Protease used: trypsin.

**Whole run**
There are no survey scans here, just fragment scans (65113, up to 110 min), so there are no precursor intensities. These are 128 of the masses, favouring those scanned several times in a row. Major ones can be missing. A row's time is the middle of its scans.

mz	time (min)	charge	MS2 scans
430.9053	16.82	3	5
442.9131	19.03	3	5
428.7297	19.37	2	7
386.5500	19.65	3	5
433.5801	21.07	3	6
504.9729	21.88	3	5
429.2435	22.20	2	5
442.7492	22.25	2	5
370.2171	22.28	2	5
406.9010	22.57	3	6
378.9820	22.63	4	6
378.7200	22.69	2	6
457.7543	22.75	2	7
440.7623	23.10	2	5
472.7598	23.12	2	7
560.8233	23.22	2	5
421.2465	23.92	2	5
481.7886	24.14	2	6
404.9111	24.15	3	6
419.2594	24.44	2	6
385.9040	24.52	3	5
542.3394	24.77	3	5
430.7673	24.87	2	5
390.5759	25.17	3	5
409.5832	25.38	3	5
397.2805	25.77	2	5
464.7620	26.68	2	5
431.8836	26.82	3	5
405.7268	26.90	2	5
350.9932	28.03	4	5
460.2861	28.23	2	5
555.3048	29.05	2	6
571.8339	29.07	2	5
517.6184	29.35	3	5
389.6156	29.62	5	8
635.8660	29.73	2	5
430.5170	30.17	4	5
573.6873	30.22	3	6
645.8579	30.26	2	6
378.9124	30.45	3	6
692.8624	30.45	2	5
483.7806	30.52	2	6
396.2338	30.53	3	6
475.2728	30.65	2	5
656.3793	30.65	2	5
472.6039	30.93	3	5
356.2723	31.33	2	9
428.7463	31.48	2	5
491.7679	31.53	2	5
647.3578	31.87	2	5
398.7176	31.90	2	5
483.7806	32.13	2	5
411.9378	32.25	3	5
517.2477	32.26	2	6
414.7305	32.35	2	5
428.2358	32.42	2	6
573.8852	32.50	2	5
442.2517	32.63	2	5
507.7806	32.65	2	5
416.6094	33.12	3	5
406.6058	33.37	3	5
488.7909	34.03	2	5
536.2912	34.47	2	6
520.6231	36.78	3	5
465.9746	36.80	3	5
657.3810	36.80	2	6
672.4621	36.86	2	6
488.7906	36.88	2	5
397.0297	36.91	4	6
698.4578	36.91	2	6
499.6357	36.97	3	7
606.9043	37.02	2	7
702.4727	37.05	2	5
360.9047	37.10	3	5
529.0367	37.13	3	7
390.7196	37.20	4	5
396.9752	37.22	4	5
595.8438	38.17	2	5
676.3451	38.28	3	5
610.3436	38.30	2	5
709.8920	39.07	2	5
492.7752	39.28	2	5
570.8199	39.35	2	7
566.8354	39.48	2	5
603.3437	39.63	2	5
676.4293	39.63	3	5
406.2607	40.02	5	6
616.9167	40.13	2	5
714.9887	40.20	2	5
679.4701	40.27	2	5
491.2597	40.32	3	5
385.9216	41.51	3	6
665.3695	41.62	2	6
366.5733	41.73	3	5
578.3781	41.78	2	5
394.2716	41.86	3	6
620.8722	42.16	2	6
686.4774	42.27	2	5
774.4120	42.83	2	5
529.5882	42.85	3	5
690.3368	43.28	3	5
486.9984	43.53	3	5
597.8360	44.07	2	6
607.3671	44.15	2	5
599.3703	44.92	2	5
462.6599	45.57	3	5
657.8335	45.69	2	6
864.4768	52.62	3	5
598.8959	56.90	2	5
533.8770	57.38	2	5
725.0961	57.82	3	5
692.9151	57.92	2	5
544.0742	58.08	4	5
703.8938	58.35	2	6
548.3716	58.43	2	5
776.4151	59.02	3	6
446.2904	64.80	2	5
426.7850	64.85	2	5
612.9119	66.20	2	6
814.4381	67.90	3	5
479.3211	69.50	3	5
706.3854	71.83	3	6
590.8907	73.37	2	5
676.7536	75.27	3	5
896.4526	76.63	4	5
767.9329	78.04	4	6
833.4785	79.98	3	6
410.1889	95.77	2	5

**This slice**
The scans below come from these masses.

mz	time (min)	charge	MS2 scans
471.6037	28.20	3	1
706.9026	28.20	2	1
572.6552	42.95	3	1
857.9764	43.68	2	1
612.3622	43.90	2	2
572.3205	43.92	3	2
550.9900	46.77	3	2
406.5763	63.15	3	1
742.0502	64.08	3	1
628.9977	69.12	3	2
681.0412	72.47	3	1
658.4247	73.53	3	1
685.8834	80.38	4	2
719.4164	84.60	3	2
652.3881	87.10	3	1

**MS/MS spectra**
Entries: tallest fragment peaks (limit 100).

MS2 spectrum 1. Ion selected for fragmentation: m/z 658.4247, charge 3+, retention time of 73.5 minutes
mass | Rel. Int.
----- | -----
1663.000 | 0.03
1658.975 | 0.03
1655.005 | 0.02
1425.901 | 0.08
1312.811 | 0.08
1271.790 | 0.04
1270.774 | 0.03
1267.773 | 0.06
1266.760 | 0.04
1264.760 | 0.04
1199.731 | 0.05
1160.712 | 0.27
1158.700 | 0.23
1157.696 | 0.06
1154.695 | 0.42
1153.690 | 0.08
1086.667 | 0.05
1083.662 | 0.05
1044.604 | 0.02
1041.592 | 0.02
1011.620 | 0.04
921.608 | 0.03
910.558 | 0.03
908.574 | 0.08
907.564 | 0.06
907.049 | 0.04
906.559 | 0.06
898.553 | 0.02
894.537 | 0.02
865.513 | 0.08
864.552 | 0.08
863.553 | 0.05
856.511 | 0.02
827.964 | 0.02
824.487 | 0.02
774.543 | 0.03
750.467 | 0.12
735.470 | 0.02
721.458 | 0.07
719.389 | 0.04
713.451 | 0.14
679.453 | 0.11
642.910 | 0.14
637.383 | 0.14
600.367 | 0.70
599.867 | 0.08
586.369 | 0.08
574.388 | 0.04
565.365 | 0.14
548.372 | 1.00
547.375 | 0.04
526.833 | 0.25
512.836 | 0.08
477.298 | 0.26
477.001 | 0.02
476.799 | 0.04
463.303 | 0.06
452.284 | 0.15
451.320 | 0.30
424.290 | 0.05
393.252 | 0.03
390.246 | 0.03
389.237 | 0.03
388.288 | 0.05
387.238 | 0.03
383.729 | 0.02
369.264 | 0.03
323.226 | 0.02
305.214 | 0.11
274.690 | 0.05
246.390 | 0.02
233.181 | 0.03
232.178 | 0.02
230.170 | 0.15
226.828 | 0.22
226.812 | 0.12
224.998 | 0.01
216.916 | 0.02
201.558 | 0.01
Leading candidate: [+304.2071]-K[+304.2071]SEVFLIPK[+304.2071]
Conf.: 0.99
Ion assignments:
274.690 y2^2+
305.214 tag ion
369.264 b1^2+
451.320 y1
477.298 b3^2+
526.833 b4^2+
548.372 y2
600.367 b5^2+
713.451 b7^2+
774.543 y4
921.608 y5
1199.731 b5
1312.811 b6
1425.901 b7

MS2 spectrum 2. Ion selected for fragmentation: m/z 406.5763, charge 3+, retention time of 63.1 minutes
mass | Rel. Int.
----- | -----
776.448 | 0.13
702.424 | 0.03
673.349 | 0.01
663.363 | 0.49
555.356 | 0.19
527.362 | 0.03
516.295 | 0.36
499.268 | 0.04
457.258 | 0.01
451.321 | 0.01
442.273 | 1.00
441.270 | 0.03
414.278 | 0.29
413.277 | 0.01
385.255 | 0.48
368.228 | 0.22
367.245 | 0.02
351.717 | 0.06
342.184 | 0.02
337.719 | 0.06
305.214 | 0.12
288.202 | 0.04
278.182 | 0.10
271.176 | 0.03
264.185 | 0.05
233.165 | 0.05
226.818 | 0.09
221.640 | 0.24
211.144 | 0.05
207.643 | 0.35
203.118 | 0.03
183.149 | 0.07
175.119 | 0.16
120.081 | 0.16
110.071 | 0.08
Leading candidate: [+304.2071]-HLFMPIR
Conf.: 0.99
Ion assignments:
110.071 imm H
120.081 imm F
175.119 y1
183.149 int PI-28
211.144 int PI
221.640 b1^2+
271.176 y2-17
278.182 b2^2+
288.202 y2
305.214 tag ion
342.184 int MPI
351.717 b3^2+
367.245 y3-18
368.228 y3-17
385.255 y3
414.278 a1
442.273 b1
499.268 y4-17
516.295 y4
527.362 a2
555.356 b2
663.363 y5
702.424 b3
776.448 y6

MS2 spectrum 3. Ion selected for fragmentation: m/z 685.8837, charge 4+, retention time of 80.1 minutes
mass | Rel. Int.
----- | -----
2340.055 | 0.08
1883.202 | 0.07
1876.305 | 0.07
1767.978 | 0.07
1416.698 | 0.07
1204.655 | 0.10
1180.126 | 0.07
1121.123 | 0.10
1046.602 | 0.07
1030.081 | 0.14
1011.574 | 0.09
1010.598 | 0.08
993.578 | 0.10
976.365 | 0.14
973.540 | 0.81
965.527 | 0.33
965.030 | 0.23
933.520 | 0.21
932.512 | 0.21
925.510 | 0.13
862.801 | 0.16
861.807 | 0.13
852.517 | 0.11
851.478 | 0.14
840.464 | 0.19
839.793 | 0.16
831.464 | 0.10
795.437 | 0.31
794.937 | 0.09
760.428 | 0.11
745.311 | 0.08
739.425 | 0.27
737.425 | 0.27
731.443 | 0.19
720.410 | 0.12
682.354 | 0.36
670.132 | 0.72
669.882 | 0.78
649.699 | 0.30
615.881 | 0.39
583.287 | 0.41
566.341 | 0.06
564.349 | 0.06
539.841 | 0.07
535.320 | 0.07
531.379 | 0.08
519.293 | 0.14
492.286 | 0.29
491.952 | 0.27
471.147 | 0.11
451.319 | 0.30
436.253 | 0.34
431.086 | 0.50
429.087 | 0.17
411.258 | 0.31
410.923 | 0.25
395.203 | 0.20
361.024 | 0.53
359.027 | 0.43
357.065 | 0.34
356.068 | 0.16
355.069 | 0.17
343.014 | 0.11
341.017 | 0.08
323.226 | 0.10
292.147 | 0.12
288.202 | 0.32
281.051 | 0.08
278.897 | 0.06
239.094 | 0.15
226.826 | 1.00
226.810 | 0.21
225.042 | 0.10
Leading candidate: [+304.2071]-MM[+15.9949]VLPFLDAGDK[+304.2071]RPQELR
Conf.: 0.95
Ion assignments:
288.202 y2
410.923 y7^3+
411.258 y7^3+ 13C
436.253 b1
491.952 y10^3+
492.286 y10^3+ 13C
519.293 b2-64
583.287 b2
615.881 y7^2+
669.882 precursor-64^4+
670.132 precursor-64^4+ 13C
682.354 b3
731.443 b4-64
737.425 y10^2+
794.937 y11^2+
795.437 b4
851.478 y12^2+
965.030 y14-17^2+
965.527 y14-17^2+ 13C
973.540 y14^2+
1030.081 y15^2+

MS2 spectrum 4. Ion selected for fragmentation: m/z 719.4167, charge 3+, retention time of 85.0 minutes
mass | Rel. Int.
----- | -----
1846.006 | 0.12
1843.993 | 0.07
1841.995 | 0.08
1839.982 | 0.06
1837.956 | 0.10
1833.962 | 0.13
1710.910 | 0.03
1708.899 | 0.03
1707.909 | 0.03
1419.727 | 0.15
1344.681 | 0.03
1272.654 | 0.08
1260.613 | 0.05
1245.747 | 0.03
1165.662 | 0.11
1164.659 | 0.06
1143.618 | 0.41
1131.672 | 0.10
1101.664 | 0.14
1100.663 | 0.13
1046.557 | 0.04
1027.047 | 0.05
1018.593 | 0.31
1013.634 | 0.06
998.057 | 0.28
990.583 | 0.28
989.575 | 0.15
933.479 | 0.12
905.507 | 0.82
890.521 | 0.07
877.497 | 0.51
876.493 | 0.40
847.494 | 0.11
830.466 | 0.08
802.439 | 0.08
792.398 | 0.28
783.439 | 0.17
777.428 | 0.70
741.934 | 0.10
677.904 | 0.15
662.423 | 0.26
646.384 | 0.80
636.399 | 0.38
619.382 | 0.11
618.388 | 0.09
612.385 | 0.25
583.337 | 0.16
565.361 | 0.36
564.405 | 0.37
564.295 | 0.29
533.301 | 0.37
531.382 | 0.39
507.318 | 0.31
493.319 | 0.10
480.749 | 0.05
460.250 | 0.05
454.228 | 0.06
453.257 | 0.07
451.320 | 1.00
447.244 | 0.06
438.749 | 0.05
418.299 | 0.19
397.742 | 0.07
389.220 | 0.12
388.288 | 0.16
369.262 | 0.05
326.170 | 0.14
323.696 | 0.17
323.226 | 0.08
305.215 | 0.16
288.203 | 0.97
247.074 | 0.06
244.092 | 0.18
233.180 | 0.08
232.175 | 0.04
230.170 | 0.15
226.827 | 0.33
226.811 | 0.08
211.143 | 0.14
Leading candidate: [+304.2071]-K[+304.2071]FEPLMQTLGDLR
Conf.: 0.99
Ion assignments:
288.203 y2
305.215 tag ion
369.262 b1^2+
460.250 y4
507.318 b3^2+
612.385 b5^2+
677.904 b6^2+
741.934 b7^2+
802.439 y7
933.479 y8
1013.634 b3
1046.557 y9
1143.618 y10
1272.654 y11
1419.727 y12

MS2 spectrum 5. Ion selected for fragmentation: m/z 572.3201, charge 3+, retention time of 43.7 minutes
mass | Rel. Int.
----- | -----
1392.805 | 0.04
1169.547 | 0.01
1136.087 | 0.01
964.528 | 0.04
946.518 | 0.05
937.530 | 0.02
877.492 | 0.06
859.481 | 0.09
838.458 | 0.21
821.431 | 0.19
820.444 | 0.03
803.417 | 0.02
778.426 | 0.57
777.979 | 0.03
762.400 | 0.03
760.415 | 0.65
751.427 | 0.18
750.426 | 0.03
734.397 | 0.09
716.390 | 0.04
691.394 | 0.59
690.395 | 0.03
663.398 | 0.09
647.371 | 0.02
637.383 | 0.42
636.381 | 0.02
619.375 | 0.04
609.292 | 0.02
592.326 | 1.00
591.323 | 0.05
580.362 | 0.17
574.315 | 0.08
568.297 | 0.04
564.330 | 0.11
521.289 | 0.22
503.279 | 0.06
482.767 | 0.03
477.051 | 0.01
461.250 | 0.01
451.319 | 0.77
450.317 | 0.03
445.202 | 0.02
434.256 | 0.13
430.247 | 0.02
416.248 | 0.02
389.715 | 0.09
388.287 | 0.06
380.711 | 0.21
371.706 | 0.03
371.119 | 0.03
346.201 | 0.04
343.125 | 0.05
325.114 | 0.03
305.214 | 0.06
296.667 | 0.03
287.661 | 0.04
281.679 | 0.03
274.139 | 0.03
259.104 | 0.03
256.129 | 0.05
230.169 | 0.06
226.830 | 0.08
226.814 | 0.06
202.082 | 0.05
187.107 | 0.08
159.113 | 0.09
Leading candidate: [+304.2071]-ESAVSVSNGQ[+0.9840]K[+304.2071]
Conf.: 0.99
Ion assignments:
159.113 int VS-28
187.107 int VS
202.082 int SN
256.129 int SVS-18
259.104 int SNG
274.139 int SVS
305.214 tag ion
434.256 b1
451.319 y1
503.279 b2-18
521.289 b2
564.330 a3
574.315 b3-18
580.362 y2
592.326 b3
619.375 y3-18
637.383 y3
663.398 a4
691.394 b4
734.397 y4-17
750.426 a5
751.427 y4
760.415 b5-18
778.426 b5
820.444 y5-18
821.431 y5-17
838.458 y5
859.481 b6-18
877.492 b6
937.530 y6
946.518 b7-18
964.528 b7

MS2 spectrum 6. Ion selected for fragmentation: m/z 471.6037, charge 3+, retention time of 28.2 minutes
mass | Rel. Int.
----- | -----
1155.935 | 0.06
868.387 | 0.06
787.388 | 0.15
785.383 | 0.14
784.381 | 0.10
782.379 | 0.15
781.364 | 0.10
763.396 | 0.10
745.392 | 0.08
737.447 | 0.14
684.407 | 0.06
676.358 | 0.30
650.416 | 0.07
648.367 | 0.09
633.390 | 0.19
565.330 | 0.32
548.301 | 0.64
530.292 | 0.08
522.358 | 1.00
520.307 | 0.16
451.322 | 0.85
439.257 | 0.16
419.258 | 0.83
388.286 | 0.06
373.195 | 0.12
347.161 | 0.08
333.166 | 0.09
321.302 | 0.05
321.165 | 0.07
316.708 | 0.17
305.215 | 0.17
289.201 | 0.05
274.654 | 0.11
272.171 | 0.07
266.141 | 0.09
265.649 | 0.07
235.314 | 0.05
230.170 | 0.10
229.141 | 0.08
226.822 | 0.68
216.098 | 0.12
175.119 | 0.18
Leading candidate: [+304.2071]-NEQSQAK[+304.2071]
Conf.: 0.99
Ion assignments:
216.098 int QS
305.215 tag ion
419.258 b1
451.322 y1
520.307 a2
522.358 y2
530.292 b2-18
548.301 b2
633.390 y3-17
648.367 a3
650.416 y3
676.358 b3
737.447 y4
763.396 b4

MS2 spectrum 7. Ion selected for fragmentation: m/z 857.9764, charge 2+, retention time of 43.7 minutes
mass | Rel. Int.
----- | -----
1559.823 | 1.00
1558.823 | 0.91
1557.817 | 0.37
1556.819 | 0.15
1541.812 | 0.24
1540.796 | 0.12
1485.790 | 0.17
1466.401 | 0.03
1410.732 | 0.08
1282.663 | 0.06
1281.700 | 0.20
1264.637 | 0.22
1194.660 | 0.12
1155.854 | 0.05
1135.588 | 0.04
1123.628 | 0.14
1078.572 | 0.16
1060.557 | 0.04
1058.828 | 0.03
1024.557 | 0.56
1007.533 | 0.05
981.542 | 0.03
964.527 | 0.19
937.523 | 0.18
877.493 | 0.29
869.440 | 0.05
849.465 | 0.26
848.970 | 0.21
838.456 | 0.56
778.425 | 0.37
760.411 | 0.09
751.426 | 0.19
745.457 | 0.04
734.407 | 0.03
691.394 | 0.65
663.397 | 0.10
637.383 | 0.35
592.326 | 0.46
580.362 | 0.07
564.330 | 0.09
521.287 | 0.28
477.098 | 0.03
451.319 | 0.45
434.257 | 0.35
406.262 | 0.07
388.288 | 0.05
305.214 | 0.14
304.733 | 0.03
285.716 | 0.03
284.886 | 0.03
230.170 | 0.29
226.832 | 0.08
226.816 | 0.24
The same neutral mass as scan 5, at another charge and at about the same time. Shared peaks include scan 5's b6, b7, y1, y2, y3, y4, y5 and y6.
Leading candidate: [+304.2071]-ESAVSVSNGQ[+0.9840]K[+304.2071]
Conf.: 0.99
Ion assignments:
305.214 tag ion
406.262 a1
434.257 b1
451.319 y1
521.287 b2
564.330 a3
580.362 y2
592.326 b3
637.383 y3
663.397 a4
691.394 b4
751.426 y4
760.411 b5-18
778.425 b5
838.456 y5
848.970 precursor-18^2+
849.465 precursor-17^2+
877.493 b6
937.523 y6
964.527 b7
1007.533 y7-17
1024.557 y7
1060.557 b8-18
1078.572 b8
1123.628 y8
1135.588 b9
1194.660 y9
1264.637 b10
1281.700 y10

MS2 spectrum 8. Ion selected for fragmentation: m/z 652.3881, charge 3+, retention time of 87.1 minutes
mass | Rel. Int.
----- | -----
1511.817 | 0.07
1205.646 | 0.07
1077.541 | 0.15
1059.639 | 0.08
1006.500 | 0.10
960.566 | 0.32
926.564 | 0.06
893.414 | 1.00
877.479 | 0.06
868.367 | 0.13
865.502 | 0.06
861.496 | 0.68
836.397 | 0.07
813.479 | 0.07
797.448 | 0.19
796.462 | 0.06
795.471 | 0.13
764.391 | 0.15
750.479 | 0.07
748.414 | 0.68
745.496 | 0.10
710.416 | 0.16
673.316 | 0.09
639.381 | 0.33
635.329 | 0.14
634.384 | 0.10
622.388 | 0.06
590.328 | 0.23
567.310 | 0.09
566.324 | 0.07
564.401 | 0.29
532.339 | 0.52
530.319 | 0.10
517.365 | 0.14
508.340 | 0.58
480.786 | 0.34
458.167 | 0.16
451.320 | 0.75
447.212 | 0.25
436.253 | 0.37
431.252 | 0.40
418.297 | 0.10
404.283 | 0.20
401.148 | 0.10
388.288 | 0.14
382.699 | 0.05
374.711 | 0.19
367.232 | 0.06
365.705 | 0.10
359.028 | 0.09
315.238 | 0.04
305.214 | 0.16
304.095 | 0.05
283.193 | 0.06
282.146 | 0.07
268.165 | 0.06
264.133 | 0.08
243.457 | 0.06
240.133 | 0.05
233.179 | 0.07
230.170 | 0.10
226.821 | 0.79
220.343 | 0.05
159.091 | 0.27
Leading candidate: [+304.2071]-ENSLIVVVSAMGK[+304.2071]
Conf.: 0.60
Alternative assignments: [+304.2071]-ENSLLVVVSAMGK[+304.2071] (0.35)
Ion assignments (first sequence):
305.214 tag ion
451.320 y1
508.340 y2
635.329 b3
639.381 y3
710.416 y4
748.414 b4
797.448 y5
861.496 b5
960.566 b6
1059.639 b7

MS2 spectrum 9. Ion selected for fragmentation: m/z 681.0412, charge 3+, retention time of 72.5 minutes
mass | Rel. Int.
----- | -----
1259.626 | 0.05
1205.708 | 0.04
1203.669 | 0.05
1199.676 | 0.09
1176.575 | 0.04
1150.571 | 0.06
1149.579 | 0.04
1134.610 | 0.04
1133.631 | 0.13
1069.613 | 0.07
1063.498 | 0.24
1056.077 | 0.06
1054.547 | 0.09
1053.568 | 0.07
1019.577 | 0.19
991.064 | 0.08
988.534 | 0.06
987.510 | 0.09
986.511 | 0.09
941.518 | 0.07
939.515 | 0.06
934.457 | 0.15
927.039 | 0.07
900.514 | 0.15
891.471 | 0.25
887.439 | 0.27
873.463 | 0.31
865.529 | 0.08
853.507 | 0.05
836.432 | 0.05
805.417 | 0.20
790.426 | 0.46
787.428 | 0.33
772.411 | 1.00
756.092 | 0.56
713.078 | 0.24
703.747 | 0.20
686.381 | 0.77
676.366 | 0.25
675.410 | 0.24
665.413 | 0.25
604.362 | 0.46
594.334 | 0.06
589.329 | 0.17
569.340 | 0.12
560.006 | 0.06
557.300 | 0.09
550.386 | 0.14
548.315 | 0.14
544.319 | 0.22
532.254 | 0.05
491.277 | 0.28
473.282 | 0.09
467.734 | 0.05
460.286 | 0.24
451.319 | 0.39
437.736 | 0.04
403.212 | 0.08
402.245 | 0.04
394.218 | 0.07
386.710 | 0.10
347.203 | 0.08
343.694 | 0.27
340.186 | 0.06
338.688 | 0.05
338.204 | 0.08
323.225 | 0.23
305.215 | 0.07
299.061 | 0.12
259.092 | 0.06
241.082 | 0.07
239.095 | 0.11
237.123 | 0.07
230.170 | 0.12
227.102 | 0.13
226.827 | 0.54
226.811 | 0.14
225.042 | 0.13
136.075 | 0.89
Leading candidate: [+304.2071]-GWQEEELTVDVK[+304.2071]
Conf.: 0.90
Ion assignments:
305.215 tag ion
451.319 y1
548.315 b2
550.386 y2
665.413 y3
676.366 b3
805.417 b4
865.529 y5
934.457 b5
1063.498 b6
1176.575 b7
1259.626 b8-18
Probable co-eluting peptide: [+304.2071]-ADLADTYVDPMAAQVR [z=3] - y3 402.245, y4 473.282, b2 491.277, y5 544.319, b3 604.362, y7 772.411, b5 790.426, y8 887.439, b6 891.471, y9 986.511

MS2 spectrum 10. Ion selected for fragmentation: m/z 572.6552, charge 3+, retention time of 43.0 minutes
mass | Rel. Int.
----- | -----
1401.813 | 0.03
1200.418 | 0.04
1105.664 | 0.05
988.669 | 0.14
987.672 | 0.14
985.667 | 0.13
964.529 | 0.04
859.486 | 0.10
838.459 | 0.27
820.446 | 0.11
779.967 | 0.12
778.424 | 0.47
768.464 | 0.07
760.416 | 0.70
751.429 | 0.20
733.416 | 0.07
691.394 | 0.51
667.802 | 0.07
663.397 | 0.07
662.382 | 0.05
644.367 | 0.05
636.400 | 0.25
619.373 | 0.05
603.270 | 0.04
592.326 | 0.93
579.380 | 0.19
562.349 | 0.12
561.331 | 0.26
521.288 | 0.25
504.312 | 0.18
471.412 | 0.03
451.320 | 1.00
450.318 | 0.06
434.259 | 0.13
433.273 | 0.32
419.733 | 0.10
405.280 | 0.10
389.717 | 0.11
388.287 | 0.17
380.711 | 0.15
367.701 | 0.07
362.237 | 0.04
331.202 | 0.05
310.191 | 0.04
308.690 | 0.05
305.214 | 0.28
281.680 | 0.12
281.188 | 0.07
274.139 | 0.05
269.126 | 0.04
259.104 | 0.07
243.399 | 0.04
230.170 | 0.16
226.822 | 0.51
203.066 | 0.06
Leading candidate: [+304.2071]-ESAVSVSN[+0.9840]GQK[+304.2071] as its M+1 isotope
Conf.: 0.90
Ion assignments:
203.066 int SN[+0.9840]
274.139 int SVS
281.680 y2-17^2+
305.214 tag ion
310.191 y3-17^2+
367.701 y4-17^2+
419.733 y5^2+
434.259 b1
451.320 y1
521.288 b2
562.349 y2-17
579.380 y2
592.326 b3
619.373 y3-17
636.400 y3
663.397 a4
691.394 b4
733.416 y4-18
751.429 y4
760.416 b5-18
778.424 b5
820.446 y5-18
838.459 y5
859.486 b6-18
964.529 b7

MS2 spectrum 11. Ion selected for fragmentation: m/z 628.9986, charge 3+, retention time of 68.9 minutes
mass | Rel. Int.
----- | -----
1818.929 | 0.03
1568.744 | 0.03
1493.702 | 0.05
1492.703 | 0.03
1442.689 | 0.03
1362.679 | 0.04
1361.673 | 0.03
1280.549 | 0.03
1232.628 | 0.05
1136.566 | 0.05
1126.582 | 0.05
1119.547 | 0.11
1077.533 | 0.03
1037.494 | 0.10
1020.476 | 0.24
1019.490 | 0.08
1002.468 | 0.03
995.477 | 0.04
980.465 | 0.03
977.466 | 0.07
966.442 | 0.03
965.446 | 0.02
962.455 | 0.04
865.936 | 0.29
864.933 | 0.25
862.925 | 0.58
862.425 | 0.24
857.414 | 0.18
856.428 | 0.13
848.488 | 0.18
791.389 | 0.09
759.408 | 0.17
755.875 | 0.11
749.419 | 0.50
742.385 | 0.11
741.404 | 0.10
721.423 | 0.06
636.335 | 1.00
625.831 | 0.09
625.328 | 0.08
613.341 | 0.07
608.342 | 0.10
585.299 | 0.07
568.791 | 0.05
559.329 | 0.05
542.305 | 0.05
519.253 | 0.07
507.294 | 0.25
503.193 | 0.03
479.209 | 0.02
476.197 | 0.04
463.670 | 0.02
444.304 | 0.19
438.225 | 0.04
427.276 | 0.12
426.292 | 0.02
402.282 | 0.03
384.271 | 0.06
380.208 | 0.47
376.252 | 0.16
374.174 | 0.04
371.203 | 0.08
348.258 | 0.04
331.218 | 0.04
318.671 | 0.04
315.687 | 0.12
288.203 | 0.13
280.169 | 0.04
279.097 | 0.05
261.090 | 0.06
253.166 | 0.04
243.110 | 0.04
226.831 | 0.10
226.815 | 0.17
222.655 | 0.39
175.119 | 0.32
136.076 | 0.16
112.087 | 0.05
Leading candidate: [+304.2071]-AMEIVYDEADLRR
Conf.: 0.99
Ion assignments:
112.087 imm R-17
136.076 imm Y
175.119 y1
222.655 y3^2+
261.090 int ME
279.097 int YD
280.169 y4^2+
315.687 y5^2+
331.218 y2
348.258 a1
371.203 y6-18^2+
374.174 int MEI
376.252 b1
380.208 y6^2+
426.292 y3-18
427.276 y3-17
444.304 y3
507.294 b2
519.253 y8^2+
542.305 y4-17
559.329 y4
568.791 y9^2+
608.342 a3
613.341 y5-17
625.328 y10^2+
625.831 y10^2+ 13C
636.335 b3
721.423 a4
741.404 y6-18
742.385 y6-17
749.419 b4
759.408 y6
848.488 b5
856.428 y7-18
857.414 y7-17
1019.490 y8-18
1020.476 y8-17
1037.494 y8
1119.547 y9-17
1126.582 b7
1136.566 y9
1232.628 y10-17
1361.673 y11-17
1362.679 y11-17 13C
1492.703 y12-17
1493.702 y12-17 13C

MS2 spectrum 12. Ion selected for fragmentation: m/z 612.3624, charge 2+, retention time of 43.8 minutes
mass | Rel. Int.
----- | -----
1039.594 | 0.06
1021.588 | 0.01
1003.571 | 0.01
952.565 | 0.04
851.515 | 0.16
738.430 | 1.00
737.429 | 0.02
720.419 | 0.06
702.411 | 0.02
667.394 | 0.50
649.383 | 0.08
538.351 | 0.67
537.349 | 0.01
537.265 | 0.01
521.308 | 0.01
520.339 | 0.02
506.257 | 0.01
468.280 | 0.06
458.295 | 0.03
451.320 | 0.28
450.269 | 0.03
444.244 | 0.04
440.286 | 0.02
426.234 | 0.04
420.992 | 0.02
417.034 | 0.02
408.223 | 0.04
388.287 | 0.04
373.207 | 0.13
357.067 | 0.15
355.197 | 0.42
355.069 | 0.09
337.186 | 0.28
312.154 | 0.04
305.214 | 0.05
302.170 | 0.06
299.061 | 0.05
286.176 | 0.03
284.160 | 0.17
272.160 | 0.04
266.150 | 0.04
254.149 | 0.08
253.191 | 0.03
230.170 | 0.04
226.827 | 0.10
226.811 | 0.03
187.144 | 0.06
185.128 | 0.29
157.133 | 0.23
Leading candidate: AISTIAESK[+304.2071]
Conf.: 0.99
Ion assignments:
157.133 a2
185.128 b2
254.149 b3-18
272.160 b3
284.160 int IST-18
286.176 int TIA
302.170 int IST
305.214 tag ion
355.197 b4-18
373.207 b4
451.320 y1
468.280 b5-18
520.339 y2-18
538.351 y2
649.383 y3-18
667.394 y3
720.419 y4-18
738.430 y4
851.515 y5
952.565 y6
1021.588 y7-18
1039.594 y7

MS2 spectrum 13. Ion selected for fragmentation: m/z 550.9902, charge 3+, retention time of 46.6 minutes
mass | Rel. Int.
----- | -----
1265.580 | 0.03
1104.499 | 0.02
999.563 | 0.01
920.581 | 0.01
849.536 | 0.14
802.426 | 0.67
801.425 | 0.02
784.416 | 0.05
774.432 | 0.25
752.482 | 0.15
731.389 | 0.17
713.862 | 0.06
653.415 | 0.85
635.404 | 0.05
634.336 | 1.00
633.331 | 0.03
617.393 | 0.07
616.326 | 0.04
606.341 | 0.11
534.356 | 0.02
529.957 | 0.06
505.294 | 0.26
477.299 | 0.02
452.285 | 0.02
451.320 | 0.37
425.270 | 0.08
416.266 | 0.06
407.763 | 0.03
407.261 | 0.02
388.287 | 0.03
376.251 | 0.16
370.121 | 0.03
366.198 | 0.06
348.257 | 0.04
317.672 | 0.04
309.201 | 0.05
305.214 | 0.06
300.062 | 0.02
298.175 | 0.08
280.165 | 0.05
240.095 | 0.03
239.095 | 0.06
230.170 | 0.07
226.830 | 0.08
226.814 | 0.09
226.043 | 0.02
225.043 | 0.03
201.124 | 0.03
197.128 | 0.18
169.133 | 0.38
Leading candidate: [+304.2071]-AEEPAPVTTK[+304.2071]
Conf.: 0.99
Ion assignments:
169.133 int PV-28
197.128 int PV
201.124 int VT
280.165 int PVT-18
298.175 int PVT
305.214 tag ion
348.257 a1
376.251 b1
416.266 y5-18^2+
425.270 y5^2+
451.320 y1
477.299 a2
505.294 b2
534.356 y2-18
606.341 a3
616.326 b3-18
634.336 b3
635.404 y3-18
653.415 y3
731.389 b4
752.482 y4
774.432 a5
784.416 b5-18
802.426 b5
849.536 y5
920.581 y6

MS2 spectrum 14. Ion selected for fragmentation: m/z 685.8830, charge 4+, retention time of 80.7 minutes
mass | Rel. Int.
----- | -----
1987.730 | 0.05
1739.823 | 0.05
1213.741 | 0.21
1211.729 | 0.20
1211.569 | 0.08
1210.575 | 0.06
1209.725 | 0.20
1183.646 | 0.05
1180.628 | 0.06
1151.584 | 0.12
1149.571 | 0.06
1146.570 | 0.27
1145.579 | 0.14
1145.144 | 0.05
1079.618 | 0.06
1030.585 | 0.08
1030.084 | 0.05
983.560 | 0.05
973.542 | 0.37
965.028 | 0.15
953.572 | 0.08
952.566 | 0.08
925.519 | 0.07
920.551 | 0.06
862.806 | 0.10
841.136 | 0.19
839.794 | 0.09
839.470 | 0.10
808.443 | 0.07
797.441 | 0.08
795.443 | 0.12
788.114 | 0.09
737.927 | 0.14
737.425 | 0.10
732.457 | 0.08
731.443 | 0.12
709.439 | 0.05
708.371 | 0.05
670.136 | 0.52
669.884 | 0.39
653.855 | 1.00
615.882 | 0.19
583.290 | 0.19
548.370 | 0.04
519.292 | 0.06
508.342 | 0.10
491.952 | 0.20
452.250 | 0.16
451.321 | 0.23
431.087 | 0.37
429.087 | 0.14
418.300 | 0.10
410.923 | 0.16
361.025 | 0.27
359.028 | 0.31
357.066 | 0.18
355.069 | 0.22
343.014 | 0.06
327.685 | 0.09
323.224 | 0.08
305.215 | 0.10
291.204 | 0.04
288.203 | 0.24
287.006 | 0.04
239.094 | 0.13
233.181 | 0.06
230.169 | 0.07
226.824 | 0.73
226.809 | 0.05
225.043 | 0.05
Same precursor as scan 3. A modification may sit on another residue here, which would move the fragments between the two sites. Recurring here: that scan's b4, y2, y7^2+, y7^3+, y10^2+, y10^3+, y14^2+ and y15^2+.
Leading candidate: [+304.2071]-M[+15.9949]MVLPFLDAGDK[+304.2071]RPQELR
Conf.: 0.85
Alternative assignments: something unlisted (0.15)
Ion assignments:
288.203 y2
305.215 tag ion
410.923 y7^3+
452.250 b1
491.952 y10^3+
519.292 b2-64
583.290 b2
615.882 y7^2+
669.884 precursor-64^4+
670.136 precursor-64^4+ 13C
731.443 b4-64
737.425 y10^2+
737.927 y10^2+ 13C
795.443 b4
965.028 y14-17^2+
973.542 y14^2+
1030.084 y15^2+
1030.585 y15^2+ 13C
1079.618 y16^2+
1145.144 y17^2+
1213.741 y7-17

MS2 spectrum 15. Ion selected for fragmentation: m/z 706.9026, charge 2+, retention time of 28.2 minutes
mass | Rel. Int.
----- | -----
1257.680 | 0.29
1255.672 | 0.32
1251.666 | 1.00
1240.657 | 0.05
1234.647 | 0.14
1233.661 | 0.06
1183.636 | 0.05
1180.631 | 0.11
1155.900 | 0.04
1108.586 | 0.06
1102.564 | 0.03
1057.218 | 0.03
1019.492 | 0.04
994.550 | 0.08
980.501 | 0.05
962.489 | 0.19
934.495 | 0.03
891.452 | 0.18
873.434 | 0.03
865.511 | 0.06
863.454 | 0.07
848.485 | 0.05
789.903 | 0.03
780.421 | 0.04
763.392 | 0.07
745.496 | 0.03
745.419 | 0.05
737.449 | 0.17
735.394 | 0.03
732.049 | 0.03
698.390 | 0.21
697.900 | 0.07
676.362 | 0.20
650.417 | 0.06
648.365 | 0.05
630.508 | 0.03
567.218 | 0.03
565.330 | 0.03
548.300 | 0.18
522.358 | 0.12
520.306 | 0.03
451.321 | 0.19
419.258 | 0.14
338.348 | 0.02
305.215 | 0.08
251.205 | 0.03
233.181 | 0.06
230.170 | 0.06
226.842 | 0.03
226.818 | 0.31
The same neutral mass as scan 6, in a different charge state and at about the same time. Recurring here: that scan's b1, b2, b3, b4, y1, y2, y3 and y4.
Leading candidate: [+304.2071]-NEQSQAK[+304.2071]
Conf.: 0.99
Ion assignments:
305.215 tag ion
419.258 b1
451.321 y1
520.306 a2
522.358 y2
548.300 b2
648.365 a3
650.417 y3
676.362 b3
697.900 precursor-18^2+
698.390 precursor-17^2+
735.394 a4
737.449 y4
763.392 b4
848.485 y5-17
863.454 a5
865.511 y5
873.434 b5-18
891.452 b5
934.495 a6
962.489 b6
994.550 y6

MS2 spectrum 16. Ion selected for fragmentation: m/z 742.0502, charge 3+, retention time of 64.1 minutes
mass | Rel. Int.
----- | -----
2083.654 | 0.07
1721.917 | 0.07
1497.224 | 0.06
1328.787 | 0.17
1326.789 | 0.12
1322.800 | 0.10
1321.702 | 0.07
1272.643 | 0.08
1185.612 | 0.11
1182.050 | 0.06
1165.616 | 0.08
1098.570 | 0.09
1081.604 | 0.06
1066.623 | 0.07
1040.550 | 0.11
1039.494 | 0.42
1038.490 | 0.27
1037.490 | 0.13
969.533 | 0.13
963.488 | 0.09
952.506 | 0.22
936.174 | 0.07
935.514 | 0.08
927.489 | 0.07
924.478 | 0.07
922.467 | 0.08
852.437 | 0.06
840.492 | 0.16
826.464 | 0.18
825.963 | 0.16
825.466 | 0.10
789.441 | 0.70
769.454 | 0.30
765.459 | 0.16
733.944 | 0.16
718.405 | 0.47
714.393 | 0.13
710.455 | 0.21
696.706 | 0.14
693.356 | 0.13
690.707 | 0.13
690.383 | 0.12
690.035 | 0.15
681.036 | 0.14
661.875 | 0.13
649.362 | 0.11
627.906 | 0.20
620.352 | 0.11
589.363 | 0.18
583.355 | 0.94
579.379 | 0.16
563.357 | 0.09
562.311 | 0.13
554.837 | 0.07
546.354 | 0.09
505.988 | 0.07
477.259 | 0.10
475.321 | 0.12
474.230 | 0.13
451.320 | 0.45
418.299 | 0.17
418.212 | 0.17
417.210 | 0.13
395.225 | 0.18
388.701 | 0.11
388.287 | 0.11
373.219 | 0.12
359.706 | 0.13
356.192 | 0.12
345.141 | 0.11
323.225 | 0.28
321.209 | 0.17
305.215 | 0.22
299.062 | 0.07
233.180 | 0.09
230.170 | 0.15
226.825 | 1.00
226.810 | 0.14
Leading candidate: [+304.2071]-IGNEAYSSEEASVPLPTR
Conf.: 0.99
Ion assignments:
305.215 tag ion
356.192 y3-17
373.219 y3
418.299 b1
475.321 b2
583.355 y5
589.363 b3
718.405 b4
769.454 y7
789.441 b5
840.492 y8
952.506 b6
969.533 y9
1098.570 y10
1185.612 y11
1272.643 y12

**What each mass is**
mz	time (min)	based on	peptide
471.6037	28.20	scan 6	[+304.2071]-NEQSQAK[+304.2071]
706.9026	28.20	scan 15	[+304.2071]-NEQSQAK[+304.2071]
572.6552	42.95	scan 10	[+304.2071]-ESAVSVSN[+0.9840]GQK[+304.2071] as its M+1 isotope
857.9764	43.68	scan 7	[+304.2071]-ESAVSVSNGQ[+0.9840]K[+304.2071]
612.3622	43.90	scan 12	AISTIAESK[+304.2071]
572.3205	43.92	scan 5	[+304.2071]-ESAVSVSNGQ[+0.9840]K[+304.2071]
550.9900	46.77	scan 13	[+304.2071]-AEEPAPVTTK[+304.2071]
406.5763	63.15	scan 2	[+304.2071]-HLFMPIR
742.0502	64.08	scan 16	[+304.2071]-IGNEAYSSEEASVPLPTR
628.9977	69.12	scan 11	[+304.2071]-AMEIVYDEADLRR
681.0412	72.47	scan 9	[+304.2071]-GWQEEELTVDVK[+304.2071]
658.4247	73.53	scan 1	[+304.2071]-K[+304.2071]SEVFLIPK[+304.2071]
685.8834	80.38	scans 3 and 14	[+304.2071]-MM[+15.9949]VLPFLDAGDK[+304.2071]RPQELR
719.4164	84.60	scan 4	[+304.2071]-K[+304.2071]FEPLMQTLGDLR
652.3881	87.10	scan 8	[+304.2071]-ENSLIVVVSAMGK[+304.2071] (I or L uncertain)